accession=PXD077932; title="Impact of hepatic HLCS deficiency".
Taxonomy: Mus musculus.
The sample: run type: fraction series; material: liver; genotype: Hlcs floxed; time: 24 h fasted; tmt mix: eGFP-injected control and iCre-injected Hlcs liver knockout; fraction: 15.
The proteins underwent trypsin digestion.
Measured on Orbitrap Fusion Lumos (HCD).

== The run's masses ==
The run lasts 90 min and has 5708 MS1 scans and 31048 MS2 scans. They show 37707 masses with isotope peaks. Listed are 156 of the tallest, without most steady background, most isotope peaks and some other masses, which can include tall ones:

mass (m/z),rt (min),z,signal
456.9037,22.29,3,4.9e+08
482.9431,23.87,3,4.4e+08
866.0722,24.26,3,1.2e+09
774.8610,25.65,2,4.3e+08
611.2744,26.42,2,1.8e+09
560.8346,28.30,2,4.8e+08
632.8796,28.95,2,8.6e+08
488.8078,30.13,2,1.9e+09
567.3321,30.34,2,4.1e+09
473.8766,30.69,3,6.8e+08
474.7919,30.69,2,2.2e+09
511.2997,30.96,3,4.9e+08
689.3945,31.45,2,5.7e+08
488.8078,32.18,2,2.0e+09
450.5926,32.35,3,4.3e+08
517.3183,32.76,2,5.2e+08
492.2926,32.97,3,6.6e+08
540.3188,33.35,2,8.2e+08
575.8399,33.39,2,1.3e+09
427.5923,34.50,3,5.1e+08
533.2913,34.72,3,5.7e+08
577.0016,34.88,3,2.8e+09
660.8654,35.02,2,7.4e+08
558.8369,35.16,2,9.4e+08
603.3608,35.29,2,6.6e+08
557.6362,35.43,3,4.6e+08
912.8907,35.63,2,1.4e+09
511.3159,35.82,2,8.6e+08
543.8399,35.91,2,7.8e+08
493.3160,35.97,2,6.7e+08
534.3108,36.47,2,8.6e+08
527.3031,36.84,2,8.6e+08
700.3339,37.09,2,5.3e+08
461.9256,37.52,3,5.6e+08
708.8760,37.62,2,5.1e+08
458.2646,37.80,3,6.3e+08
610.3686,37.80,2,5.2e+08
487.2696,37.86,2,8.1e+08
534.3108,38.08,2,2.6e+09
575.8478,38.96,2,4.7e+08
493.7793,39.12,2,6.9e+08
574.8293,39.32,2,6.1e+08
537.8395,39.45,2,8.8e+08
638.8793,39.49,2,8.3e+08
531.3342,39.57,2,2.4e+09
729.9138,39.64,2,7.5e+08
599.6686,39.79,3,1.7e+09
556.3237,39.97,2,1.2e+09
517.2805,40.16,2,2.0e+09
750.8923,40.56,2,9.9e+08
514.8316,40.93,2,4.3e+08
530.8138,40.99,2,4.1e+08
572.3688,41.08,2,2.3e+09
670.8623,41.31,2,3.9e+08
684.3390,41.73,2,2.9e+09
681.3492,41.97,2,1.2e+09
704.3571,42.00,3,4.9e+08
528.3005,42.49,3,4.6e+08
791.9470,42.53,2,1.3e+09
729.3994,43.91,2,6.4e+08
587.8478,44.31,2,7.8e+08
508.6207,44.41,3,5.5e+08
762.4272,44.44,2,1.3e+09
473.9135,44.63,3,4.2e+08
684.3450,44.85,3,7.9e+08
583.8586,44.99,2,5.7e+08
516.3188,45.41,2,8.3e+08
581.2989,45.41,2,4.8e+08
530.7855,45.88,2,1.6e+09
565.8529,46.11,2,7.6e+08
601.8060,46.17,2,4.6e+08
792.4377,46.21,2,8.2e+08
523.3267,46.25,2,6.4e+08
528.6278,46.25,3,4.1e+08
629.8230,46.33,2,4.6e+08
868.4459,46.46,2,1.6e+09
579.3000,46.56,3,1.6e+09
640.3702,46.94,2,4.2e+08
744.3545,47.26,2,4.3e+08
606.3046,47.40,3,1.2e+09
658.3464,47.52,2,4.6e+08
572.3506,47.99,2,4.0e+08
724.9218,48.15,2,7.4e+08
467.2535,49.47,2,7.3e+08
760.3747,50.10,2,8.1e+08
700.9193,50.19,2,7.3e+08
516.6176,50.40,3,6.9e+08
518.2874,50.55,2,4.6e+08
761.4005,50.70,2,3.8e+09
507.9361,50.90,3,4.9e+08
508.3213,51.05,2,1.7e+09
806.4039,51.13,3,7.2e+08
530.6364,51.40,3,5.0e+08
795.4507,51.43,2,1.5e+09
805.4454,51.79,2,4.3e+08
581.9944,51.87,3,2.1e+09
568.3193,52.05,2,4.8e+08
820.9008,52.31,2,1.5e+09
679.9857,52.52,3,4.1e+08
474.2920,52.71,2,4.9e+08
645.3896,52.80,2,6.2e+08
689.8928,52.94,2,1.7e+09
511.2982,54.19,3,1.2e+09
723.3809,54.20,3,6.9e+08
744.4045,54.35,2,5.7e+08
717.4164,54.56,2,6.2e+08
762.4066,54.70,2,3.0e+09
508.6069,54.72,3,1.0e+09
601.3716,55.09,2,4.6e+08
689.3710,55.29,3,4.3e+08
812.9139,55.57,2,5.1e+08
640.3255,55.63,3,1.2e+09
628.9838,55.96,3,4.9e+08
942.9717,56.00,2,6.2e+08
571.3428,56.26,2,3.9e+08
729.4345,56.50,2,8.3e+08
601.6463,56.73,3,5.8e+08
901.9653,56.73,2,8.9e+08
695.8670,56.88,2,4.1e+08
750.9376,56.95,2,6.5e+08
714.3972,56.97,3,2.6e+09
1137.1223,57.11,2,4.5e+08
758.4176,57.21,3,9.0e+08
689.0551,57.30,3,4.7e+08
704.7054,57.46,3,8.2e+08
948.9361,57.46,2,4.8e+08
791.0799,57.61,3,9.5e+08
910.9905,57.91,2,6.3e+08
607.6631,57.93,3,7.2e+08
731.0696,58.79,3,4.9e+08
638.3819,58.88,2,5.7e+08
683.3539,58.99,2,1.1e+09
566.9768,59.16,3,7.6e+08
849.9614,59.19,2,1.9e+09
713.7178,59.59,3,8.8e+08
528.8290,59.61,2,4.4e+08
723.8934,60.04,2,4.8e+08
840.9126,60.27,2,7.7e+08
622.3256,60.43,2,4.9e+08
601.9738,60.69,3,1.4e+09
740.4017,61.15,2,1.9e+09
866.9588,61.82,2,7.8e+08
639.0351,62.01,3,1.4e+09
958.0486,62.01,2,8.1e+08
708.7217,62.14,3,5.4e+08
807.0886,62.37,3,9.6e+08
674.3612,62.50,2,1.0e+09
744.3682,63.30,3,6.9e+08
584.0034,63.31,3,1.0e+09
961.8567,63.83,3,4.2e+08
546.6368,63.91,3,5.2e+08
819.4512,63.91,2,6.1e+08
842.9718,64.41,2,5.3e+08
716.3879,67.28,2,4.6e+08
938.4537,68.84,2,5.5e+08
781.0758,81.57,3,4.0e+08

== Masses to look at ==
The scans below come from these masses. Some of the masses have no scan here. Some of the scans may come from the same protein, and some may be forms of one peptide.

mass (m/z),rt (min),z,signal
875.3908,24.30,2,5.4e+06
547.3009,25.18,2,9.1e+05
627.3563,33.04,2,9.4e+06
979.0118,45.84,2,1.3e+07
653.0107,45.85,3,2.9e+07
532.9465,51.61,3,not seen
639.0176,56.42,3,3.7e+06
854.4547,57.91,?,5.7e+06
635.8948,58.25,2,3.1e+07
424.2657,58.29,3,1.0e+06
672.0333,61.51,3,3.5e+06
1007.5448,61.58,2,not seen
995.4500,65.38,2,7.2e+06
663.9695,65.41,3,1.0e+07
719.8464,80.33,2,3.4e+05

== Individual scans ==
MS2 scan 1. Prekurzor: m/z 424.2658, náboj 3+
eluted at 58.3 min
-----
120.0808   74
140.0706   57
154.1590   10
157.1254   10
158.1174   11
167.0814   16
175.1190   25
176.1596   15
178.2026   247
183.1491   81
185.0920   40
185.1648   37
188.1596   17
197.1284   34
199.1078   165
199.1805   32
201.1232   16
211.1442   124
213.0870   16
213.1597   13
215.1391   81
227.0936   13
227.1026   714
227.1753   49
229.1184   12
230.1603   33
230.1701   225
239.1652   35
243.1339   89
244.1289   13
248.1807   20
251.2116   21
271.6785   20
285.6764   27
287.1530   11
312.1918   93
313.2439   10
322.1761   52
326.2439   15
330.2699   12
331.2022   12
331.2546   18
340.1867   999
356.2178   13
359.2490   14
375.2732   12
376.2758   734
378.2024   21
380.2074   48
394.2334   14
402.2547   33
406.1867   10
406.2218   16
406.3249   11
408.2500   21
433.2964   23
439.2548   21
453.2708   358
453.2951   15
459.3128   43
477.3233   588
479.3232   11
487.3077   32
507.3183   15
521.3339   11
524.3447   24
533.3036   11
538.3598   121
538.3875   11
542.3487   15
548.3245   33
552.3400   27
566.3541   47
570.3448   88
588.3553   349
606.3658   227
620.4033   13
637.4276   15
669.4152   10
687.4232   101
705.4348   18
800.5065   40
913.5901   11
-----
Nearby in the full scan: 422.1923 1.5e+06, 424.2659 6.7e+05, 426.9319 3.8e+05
Annotation:
376.28	y1
477.32	y2
239.17	y2^2
606.37	y3
705.43	y4
211.14	b2
340.19	b3
453.27	b4
566.35	b5
359.25	y1-17
459.31	y2-18
230.16	y2-18^2
588.36	y3-18
687.42	y4-18
800.51	y5-18
913.59	y6-18
570.34	y8-18^2
322.18	b3-18
183.15	a2
312.19	a3
538.36	a5
185.16	LV-28 internal
199.11	PE-28 internal
199.18	IL-28 internal
201.12	VE-28 internal
213.16	LV internal
215.14	EI-28 internal
227.10	PE internal
227.18	IL internal
229.12	VE internal
243.13	EI internal
326.24	ILV internal
356.22	EIL internal
552.34	PEILV internal
230.17	cleaved tag
Peptide matches:
1. LPEILVETK(tmt) [99%]
Source protein: Probable D-lactate dehydrogenase, mitochondrial (Ldhd, Q7TNG8)

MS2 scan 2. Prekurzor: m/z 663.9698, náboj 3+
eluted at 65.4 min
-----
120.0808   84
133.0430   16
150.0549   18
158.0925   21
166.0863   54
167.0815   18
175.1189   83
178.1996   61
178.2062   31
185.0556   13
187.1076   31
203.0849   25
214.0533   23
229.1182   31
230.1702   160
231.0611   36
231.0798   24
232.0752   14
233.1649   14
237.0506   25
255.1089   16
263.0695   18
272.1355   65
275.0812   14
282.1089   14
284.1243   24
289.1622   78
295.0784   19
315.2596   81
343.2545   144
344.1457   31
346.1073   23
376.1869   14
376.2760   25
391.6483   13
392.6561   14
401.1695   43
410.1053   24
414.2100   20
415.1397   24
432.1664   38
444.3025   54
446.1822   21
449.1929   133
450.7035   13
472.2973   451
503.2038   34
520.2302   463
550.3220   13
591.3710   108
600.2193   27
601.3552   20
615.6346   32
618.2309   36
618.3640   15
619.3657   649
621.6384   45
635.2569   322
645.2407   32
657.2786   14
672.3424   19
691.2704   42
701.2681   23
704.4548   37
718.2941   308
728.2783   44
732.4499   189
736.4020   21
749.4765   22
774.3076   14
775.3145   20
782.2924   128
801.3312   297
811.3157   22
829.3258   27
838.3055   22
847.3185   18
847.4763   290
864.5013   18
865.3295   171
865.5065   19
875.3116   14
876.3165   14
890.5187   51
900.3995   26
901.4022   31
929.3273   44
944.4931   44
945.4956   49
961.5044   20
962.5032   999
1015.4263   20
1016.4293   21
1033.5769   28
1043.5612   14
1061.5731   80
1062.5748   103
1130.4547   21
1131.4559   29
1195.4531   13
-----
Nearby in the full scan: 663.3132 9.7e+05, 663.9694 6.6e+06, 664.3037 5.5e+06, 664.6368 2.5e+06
Annotation:
175.12	y1
289.16	y2
449.19	y3
520.23	y4
635.26	y5
782.29	y6
391.65	y6^2
929.33	y7
343.25	b1
472.30	b2
619.37	b3
732.45	b4
847.48	b5
962.50	b6
1061.57	b7
158.09	y1-17
272.14	y2-17
432.17	y3-17
503.20	y4-17
618.23	y5-17
718.29	y6-64
865.33	y7-64
601.36	b3-18
944.49	b6-18
1043.56	b7-18
315.26	a1
444.30	a2
591.37	a3
704.45	a4
1033.58	a7
229.12	LD internal
231.06	DD internal
232.08	AC(cam) internal
263.07	M(ox)D internal
275.08	C(cam)N internal
295.08	M(ox)M(ox) internal
344.15	LDD internal
376.19	FLD internal
410.11	M(ox)M(ox)D internal
120.08	Imm-F
133.04	Imm-C(cam)
230.17	cleaved tag
945.50	b6-18+i
1062.57	b7+i
Peptide matches:
1. (tmt)-IEFLDDVM(ox)M(ox)DAC(cam)NR [99%]
Source protein: Probable D-lactate dehydrogenase, mitochondrial (Ldhd, Q7TNG8)

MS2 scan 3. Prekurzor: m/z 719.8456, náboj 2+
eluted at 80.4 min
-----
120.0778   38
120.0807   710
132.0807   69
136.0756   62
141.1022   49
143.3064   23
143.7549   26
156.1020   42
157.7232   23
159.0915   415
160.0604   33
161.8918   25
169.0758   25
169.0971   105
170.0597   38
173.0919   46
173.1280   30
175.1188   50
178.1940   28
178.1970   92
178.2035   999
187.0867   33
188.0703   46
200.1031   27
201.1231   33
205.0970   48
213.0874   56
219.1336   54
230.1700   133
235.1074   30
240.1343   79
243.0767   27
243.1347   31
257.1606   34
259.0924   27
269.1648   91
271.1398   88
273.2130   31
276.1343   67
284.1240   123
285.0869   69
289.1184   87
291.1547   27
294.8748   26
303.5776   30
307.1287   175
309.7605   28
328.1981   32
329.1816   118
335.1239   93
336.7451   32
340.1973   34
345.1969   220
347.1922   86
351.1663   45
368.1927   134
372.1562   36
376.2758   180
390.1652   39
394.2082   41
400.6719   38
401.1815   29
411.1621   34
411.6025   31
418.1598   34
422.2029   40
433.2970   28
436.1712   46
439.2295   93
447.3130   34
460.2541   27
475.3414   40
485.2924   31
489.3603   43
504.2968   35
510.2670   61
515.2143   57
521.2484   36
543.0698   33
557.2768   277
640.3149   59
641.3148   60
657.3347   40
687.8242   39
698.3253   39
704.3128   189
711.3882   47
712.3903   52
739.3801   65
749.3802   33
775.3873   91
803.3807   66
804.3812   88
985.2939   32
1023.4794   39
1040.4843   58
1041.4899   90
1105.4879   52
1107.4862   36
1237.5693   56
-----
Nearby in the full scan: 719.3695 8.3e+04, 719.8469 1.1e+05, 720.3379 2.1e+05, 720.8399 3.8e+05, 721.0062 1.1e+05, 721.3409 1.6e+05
Annotation: none
Peptide matches: unassigned

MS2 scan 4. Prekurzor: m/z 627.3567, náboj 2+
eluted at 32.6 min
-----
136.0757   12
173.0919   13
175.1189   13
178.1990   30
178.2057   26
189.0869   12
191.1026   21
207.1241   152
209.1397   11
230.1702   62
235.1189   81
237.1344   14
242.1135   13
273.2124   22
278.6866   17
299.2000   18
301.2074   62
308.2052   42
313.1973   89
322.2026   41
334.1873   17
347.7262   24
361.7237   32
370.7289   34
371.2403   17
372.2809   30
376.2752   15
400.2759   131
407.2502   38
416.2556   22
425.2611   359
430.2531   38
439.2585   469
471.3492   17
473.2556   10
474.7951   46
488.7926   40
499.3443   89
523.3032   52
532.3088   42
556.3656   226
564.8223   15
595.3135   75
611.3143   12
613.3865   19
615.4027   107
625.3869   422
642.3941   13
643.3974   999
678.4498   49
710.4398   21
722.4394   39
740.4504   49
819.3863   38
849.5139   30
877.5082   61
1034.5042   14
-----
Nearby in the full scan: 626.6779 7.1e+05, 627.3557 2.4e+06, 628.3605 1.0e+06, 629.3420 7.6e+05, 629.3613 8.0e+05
Annotation:
191.10	y2
611.31	y6
301.21	b1
400.28	b2
499.34	b3
556.37	b4
643.40	b5
740.45	b6
877.51	b7
439.26	b7^2
488.79	b8^2
532.31	b9^2
173.09	y2-18
625.39	b5-18
722.44	b6-18
430.25	b7-18^2
523.30	b9-18^2
273.21	a1
372.28	a2
471.35	a3
615.40	a5
849.51	a7
189.09	ST internal
207.12	PH-28 internal
209.14	HV-28 internal
235.12	PH internal
237.13	HV internal
242.11	GSP internal
334.19	PHV internal
230.17	cleaved tag
Peptide matches:
1. (tmt)-AVVGSPHVSTA [99%]
Source protein: Probable D-lactate dehydrogenase, mitochondrial (Ldhd, Q7TNG8)

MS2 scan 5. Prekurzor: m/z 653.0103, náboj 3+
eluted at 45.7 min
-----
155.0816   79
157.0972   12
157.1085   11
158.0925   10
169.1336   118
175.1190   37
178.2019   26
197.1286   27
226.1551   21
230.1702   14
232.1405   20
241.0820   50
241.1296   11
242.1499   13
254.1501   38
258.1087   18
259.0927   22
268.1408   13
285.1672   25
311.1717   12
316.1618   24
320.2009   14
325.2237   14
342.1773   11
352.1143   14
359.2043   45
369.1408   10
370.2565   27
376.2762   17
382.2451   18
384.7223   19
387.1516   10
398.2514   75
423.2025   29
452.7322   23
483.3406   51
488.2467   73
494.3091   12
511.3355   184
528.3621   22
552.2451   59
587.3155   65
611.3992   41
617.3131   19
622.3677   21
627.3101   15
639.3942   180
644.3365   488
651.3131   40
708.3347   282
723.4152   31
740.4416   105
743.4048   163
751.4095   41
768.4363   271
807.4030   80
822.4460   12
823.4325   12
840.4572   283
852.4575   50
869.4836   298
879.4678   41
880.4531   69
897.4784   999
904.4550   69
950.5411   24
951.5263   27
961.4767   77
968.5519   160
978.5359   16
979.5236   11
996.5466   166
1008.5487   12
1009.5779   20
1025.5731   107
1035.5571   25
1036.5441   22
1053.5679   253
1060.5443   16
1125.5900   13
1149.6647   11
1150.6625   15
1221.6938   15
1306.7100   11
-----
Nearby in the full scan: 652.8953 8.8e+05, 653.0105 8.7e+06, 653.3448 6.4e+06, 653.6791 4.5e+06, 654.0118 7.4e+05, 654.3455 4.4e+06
Annotation:
175.12	y1
423.20	y3
552.25	y4
651.31	y5
708.33	y6
807.40	y7
904.46	y8
452.73	y8^2
961.48	y9
1060.54	y10
285.17	b2
398.25	b3
511.34	b4
639.39	b5
320.20	b5^2
768.44	b6
384.72	b6^2
897.48	b7
996.55	b8
1053.57	b9
1306.71	b12
157.11	y1-18
158.09	y1-17
359.20	y3-64
488.25	y4-64
587.32	y5-64
644.34	y6-64
743.40	y7-64
840.46	y8-64
1125.59	y11-64
268.14	b2-17
494.31	b4-17
622.37	b5-17
751.41	b6-17
879.47	b7-18
880.45	b7-17
978.54	b8-18
979.52	b8-17
1035.56	b9-18
1036.54	b9-17
370.26	a3
483.34	a4
611.40	a5
740.44	a6
869.48	a7
968.55	a8
1025.57	a9
155.08	GP internal
157.10	VG internal
169.13	PV-28 internal
197.13	PV internal
241.08	EE-18 internal
242.15	QL internal
254.15	VGP internal
258.11	QE internal
259.09	EE internal
311.17	GPVG internal
369.14	QEE-18 internal
387.15	QEE internal
Peptide matches:
1. RQLLQEEVGPVGVETM(ox)R [99%]
Source protein: Probable D-lactate dehydrogenase, mitochondrial (Ldhd, Q7TNG8)

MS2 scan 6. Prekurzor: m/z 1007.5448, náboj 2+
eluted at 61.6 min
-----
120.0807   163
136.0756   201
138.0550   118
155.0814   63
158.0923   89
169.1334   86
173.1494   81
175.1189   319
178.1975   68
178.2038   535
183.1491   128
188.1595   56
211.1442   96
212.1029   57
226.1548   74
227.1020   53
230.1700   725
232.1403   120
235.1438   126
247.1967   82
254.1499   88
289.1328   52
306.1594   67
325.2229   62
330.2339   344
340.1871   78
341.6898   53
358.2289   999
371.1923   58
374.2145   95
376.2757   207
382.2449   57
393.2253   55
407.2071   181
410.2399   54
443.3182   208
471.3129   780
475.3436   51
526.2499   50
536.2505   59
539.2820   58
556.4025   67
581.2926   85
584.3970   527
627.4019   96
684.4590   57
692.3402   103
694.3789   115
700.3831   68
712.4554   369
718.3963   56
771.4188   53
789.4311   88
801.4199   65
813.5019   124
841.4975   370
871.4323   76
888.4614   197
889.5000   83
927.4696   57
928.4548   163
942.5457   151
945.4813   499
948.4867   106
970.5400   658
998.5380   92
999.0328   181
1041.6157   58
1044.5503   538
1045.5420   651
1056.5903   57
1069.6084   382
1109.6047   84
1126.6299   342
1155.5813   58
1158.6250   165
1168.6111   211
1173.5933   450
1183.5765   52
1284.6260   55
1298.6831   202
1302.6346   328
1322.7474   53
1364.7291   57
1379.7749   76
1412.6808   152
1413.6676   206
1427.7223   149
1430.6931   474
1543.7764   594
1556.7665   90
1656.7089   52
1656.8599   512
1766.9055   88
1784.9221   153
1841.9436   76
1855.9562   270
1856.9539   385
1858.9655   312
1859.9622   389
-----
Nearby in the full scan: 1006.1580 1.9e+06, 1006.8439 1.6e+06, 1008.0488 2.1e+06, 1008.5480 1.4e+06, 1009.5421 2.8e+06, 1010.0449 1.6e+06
Annotation:
175.12	y1
306.16	y2
407.21	y3
536.25	y4
692.34	y6
888.46	y8
945.48	y9
1044.55	y10
1173.59	y11
1302.63	y12
1430.69	y13
1543.78	y14
1656.86	y15
358.23	b1
471.31	b2
584.40	b3
712.46	b4
841.50	b5
970.54	b6
1069.61	b7
1126.63	b8
1322.75	b10
1379.77	b11
158.09	y1-17
289.13	y2-17
871.43	y8-17
927.47	y9-18
928.45	y9-17
1155.58	y11-18
1284.63	y12-18
1412.68	y13-18
1413.67	y13-17
1109.60	b8-17
330.23	a1
443.32	a2
556.40	a3
684.46	a4
813.50	a5
942.55	a6
1041.62	a7
998.54	precursor-18^2
999.03	precursor-17^2
155.08	GP internal
254.15	VGP internal
371.19	LQE internal
230.17	cleaved tag
Peptide matches:
1. (tmt)-QLLQEEVGPVGVETMR [99%]
Source protein: Probable D-lactate dehydrogenase, mitochondrial (Ldhd, Q7TNG8)

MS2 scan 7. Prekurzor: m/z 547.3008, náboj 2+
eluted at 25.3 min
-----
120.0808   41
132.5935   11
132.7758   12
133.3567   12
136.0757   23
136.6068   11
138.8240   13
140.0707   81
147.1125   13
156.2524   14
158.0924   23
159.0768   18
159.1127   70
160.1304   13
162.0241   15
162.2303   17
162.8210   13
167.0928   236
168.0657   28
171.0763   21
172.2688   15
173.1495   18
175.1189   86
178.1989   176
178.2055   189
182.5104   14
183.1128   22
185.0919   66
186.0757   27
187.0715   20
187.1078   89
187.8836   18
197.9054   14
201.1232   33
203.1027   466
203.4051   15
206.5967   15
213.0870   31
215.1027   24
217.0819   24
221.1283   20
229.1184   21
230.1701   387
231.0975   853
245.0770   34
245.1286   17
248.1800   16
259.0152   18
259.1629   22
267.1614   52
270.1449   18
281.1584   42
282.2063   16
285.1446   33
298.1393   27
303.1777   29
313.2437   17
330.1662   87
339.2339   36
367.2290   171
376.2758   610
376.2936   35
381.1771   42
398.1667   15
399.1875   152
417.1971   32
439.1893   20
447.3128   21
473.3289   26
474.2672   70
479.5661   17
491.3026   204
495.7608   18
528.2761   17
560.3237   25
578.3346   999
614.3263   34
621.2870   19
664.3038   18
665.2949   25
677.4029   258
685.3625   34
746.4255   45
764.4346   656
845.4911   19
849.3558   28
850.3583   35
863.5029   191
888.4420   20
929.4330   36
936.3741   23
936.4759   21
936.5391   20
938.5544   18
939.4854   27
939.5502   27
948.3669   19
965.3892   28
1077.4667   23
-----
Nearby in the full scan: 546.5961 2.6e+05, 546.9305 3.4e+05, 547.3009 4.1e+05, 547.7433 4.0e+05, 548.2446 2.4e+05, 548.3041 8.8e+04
Annotation:
376.28	y1
491.30	y2
578.33	y3
677.40	y4
764.43	y5
863.50	y6
231.10	b2
330.17	b3
417.20	b4
560.32	y3-18
746.43	y5-18
845.49	y6-18
213.09	b2-18
399.19	b4-18
203.10	a2
159.11	VS-28 internal
187.11	VS internal
201.12	EV-28 internal
229.12	EV internal
230.17	cleaved tag
Peptide matches:
1. TEVSVSDK(tmt) [99%]
Source protein: N-acylneuraminate cytidylyltransferase (Cmas, Q99KK2)

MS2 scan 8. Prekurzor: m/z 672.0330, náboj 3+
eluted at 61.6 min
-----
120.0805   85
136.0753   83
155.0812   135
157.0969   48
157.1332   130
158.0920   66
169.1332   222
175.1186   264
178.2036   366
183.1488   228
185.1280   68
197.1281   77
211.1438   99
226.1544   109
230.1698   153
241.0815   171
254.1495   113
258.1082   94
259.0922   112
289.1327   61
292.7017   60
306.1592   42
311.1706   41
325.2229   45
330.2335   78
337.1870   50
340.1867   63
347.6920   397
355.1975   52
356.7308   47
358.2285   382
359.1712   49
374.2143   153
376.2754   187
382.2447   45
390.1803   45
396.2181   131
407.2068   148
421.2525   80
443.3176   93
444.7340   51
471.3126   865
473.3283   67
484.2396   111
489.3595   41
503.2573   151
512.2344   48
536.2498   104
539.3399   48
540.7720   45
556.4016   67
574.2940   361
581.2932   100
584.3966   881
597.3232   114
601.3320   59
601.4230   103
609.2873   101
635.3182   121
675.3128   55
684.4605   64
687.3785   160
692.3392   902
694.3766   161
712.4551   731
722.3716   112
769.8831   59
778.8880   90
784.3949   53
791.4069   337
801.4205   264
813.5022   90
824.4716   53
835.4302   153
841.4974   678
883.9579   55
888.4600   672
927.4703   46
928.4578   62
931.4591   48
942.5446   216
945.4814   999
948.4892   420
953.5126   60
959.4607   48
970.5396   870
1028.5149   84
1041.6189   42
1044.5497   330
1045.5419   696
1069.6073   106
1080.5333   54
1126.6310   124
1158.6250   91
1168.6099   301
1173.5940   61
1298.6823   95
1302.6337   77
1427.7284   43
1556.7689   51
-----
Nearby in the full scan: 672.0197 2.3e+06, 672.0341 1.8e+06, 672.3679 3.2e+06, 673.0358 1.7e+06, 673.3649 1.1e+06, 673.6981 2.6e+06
Same neutral mass as scan 6, at another charge and at about the same time. Recurring here: scan 6's y3, y4, y6, y8, y9, y10, y11 and y12.
Annotation:
175.12	y1
306.16	y2
407.21	y3
536.25	y4
635.32	y5
692.34	y6
791.41	y7
888.46	y8
444.73	y8^2
945.48	y9
1044.55	y10
1173.59	y11
1302.63	y12
358.23	b1
471.31	b2
584.40	b3
712.46	b4
841.50	b5
970.54	b6
1069.61	b7
1126.63	b8
158.09	y1-17
289.13	y2-17
390.18	y3-17
675.31	y6-17
927.47	y9-18
928.46	y9-17
824.47	b5-17
953.51	b6-17
330.23	a1
443.32	a2
556.40	a3
684.46	a4
813.50	a5
942.54	a6
1041.62	a7
155.08	GP internal
157.10	VG internal
169.13	PV-28 internal
197.13	PV internal
241.08	EE-18 internal
254.15	VGP internal
258.11	QE internal
259.09	EE internal
311.17	GPVG internal
230.17	cleaved tag
Peptide matches:
1. (tmt)-QLLQEEVGPVGVETMR [99%]
Source protein: Probable D-lactate dehydrogenase, mitochondrial (Ldhd, Q7TNG8)

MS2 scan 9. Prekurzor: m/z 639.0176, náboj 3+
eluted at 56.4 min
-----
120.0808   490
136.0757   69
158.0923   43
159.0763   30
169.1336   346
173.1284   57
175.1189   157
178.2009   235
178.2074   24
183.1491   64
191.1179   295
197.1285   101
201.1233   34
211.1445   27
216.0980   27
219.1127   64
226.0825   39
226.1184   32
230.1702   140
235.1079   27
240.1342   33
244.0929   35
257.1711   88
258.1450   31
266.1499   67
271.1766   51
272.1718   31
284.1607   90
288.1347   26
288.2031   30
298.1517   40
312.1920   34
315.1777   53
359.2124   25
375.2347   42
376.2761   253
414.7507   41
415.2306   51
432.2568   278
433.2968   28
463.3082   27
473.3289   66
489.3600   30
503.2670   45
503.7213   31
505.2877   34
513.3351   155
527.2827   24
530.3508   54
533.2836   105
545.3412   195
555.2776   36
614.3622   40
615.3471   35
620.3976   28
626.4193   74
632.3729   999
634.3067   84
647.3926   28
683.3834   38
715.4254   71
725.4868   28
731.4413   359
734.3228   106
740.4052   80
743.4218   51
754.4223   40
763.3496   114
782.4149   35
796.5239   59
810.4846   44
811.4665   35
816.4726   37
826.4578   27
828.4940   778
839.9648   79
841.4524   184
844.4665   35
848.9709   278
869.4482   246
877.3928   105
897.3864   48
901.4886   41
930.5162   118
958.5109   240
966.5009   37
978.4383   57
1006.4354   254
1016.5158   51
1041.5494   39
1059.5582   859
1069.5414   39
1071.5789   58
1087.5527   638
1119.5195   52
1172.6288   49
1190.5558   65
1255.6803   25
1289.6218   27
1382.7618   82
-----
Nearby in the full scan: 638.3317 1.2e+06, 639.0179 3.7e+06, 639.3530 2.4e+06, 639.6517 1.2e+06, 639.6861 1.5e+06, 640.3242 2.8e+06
Annotation:
376.28	y1
513.34	y2
257.17	y2^2
626.42	y3
725.49	y4
796.52	y5
359.21	b1
503.27	b3
634.31	b4
763.35	b5
877.39	b6
1006.44	b7
1119.52	b8
1190.56	b9
1289.62	b10
632.37	y9-18^2
978.44	a7
230.17	cleaved tag
Peptide matches:
1. (tmt)-EGSMENEIAVLHK(tmt) [99%]
Source protein: Calcium/calmodulin-dependent protein kinase type 1 (Camk1, Q91YS8)

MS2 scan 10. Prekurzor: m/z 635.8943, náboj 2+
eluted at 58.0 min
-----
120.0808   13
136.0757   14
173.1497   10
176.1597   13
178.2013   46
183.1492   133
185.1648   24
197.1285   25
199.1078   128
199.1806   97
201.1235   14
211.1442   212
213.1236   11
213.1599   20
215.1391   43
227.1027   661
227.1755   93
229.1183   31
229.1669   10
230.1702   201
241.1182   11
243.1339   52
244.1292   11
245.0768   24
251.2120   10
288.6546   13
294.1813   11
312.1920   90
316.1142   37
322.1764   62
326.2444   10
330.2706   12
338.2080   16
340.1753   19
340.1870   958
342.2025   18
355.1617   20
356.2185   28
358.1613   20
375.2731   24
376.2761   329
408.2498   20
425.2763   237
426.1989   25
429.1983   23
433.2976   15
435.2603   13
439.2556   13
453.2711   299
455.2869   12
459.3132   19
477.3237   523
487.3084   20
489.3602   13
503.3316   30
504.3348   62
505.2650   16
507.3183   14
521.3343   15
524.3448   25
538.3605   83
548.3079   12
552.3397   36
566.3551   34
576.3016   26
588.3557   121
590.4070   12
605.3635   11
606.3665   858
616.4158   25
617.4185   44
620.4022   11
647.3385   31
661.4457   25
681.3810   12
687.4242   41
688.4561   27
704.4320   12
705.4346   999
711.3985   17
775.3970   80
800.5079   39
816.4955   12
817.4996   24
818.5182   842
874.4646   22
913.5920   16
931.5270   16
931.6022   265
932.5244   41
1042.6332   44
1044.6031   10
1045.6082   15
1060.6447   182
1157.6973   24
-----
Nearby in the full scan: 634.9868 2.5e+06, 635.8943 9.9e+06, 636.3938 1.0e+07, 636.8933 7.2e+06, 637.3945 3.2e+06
The same neutral mass as scan 1, at another charge and at about the same time. Recurring here: that scan's b2, b3, b4, b5, y1, y2, y3 and y4.
Annotation:
376.28	y1
477.32	y2
606.37	y3
705.43	y4
818.52	y5
931.60	y6
1060.64	y7
1157.70	y8
211.14	b2
340.19	b3
453.27	b4
566.36	b5
459.31	y2-18
588.36	y3-18
687.42	y4-18
800.51	y5-18
913.59	y6-18
1042.63	y7-18
322.18	b3-18
435.26	b4-18
183.15	a2
312.19	a3
425.28	a4
538.36	a5
185.16	LV-28 internal
199.11	PE-28 internal
199.18	IL-28 internal
201.12	VE-28 internal
213.16	LV internal
215.14	EI-28 internal
227.10	PE internal
227.18	IL internal
229.12	VE internal
243.13	EI internal
326.24	ILV internal
338.21	EIL-18 internal
342.20	LVE internal
356.22	EIL internal
455.29	EILV internal
552.34	PEILV internal
681.38	PEILVE internal
230.17	cleaved tag
Peptide matches:
1. LPEILVETK(tmt) [99%]
Source protein: Probable D-lactate dehydrogenase, mitochondrial (Ldhd, Q7TNG8)

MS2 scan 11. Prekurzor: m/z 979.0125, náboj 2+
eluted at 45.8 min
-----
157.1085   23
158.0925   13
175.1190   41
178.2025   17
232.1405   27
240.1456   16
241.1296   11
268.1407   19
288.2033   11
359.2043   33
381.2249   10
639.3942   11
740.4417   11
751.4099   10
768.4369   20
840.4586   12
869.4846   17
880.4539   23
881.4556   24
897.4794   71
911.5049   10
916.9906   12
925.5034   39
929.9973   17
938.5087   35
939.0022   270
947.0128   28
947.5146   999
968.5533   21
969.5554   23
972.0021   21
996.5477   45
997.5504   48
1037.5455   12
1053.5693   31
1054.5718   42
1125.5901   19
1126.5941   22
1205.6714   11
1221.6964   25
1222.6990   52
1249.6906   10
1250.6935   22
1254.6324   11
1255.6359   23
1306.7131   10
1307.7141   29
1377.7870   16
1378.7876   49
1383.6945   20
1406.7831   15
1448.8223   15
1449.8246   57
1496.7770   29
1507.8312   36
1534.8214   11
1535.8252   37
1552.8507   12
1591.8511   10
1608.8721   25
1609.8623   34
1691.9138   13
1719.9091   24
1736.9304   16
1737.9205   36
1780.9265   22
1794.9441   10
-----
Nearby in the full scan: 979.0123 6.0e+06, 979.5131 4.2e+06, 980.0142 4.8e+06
The same neutral mass as scan 5, at another charge and at about the same time. Shared peaks include scan 5's b5, b6, b7, b8, b9, b12 and y1.
Annotation:
175.12	y1
639.39	b5
768.44	b6
897.48	b7
996.55	b8
1053.57	b9
1249.69	b11
1306.71	b12
1534.82	b14
157.11	y1-18
158.09	y1-17
359.20	y3-64
840.46	y8-64
1125.59	y11-64
1254.63	y12-64
268.14	b2-17
381.22	b3-17
751.41	b6-17
880.45	b7-17
740.44	a6
869.48	a7
968.55	a8
1221.70	a11
947.01	precursor-64^2
881.46	b7-17+i
969.56	a8+i
997.55	b8+i
1126.59	y11-64+i
Peptide matches:
1. RQLLQEEVGPVGVETM(ox)R [90%]
Source protein: Probable D-lactate dehydrogenase, mitochondrial (Ldhd, Q7TNG8)

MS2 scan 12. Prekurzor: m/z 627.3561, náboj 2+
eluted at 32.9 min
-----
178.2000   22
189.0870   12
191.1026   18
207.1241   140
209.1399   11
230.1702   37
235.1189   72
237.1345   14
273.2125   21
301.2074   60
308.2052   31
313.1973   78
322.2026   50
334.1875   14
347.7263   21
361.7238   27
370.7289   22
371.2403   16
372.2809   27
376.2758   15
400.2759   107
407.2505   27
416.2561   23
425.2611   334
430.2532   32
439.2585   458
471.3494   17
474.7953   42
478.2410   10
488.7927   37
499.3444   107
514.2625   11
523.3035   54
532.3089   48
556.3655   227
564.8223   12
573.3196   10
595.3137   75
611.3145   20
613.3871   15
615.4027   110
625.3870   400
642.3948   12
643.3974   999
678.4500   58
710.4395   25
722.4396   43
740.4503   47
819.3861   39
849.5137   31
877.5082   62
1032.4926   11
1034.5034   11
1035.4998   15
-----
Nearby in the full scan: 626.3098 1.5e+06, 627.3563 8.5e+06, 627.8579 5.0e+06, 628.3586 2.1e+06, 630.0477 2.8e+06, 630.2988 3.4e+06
The same precursor as scan 4 and at about the same time. Recurring here: that scan's b5, b6, b7, b7^2, b8^2, b9^2, y2 and y6.
Annotation:
191.10	y2
514.26	y5
611.31	y6
301.21	b1
400.28	b2
499.34	b3
556.37	b4
643.40	b5
740.45	b6
877.51	b7
439.26	b7^2
488.79	b8^2
532.31	b9^2
625.39	b5-18
722.44	b6-18
430.25	b7-18^2
523.30	b9-18^2
273.21	a1
372.28	a2
471.35	a3
615.40	a5
849.51	a7
189.09	ST internal
207.12	PH-28 internal
209.14	HV-28 internal
235.12	PH internal
237.13	HV internal
334.19	PHV internal
230.17	cleaved tag
Peptide matches:
1. (tmt)-AVVGSPHVSTA [99%]
Source protein: Probable D-lactate dehydrogenase, mitochondrial (Ldhd, Q7TNG8)

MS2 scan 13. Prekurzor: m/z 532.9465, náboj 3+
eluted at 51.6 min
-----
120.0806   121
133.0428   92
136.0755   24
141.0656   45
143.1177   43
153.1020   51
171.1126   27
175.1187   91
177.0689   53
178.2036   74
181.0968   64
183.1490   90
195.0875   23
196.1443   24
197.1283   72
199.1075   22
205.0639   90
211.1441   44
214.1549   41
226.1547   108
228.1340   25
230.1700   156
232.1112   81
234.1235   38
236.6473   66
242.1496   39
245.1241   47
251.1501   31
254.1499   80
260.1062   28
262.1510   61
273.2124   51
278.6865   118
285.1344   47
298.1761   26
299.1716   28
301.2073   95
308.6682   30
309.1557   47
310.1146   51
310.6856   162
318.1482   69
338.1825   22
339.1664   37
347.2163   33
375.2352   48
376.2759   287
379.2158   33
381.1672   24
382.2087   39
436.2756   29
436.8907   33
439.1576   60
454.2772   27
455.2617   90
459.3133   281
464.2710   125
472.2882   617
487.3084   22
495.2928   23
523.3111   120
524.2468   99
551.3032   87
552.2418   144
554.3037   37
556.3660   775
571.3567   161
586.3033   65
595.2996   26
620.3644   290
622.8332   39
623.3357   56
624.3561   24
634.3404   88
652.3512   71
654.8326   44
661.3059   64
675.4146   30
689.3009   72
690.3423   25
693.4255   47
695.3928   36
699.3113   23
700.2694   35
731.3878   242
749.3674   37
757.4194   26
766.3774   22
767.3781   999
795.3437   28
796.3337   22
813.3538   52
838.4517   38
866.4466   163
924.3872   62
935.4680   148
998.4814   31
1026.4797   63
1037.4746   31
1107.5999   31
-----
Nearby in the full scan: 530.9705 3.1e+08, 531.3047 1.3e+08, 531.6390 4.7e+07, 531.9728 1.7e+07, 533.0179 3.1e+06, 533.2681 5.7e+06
Annotation:
175.12	y1
262.15	y2
375.24	y3
472.29	y4
236.65	y4^2
571.36	y5
731.39	y6
301.21	b1
464.27	b2
551.30	b3
652.35	b4
767.38	b5
866.45	b6
1026.48	b7
245.12	y2-17
454.28	y4-18
455.26	y4-17
228.13	y4-17^2
634.34	b4-18
749.37	b5-18
273.21	a1
436.28	a2
523.31	a3
624.36	a4
838.45	a6
998.48	a7
298.18	PIS internal
133.04	Imm-C(cam)
136.08	Imm-Y
230.17	cleaved tag
Peptide matches:
1. (tmt)-AYSTDVC(cam)VPISR [99%]
Source protein: Probable D-lactate dehydrogenase, mitochondrial (Ldhd, Q7TNG8)

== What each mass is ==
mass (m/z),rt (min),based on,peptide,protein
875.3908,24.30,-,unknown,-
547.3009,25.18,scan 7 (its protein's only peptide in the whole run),TEVSVSDK(tmt),Cmas (rests on one peptide)
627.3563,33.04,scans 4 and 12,(tmt)-AVVGSPHVSTA,Ldhd
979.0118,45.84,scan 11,RQLLQEEVGPVGVETM(ox)R,Ldhd
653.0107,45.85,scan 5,RQLLQEEVGPVGVETM(ox)R,Ldhd
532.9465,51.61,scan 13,(tmt)-AYSTDVC(cam)VPISR,Ldhd
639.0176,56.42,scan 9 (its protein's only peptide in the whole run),(tmt)-EGSMENEIAVLHK(tmt),Camk1 (rests on one peptide)
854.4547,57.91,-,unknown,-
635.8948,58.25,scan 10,LPEILVETK(tmt),Ldhd
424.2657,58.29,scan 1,LPEILVETK(tmt),Ldhd
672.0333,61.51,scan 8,(tmt)-QLLQEEVGPVGVETMR,Ldhd
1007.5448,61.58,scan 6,(tmt)-QLLQEEVGPVGVETMR,Ldhd
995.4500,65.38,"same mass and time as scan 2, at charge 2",(tmt)-IEFLDDVM(ox)M(ox)DAC(cam)NR,Ldhd
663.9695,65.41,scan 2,(tmt)-IEFLDDVM(ox)M(ox)DAC(cam)NR,Ldhd
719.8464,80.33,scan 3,unknown,-

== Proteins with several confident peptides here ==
- Scans 1, 2, 4, 5, 6, 8, 10, 11, 12 and 13: 6 peptides of Probable D-lactate dehydrogenase, mitochondrial (Ldhd, Q7TNG8). These scans cover residues 37-47, 276-289, 363-383 and 450-466 of its 484 residues.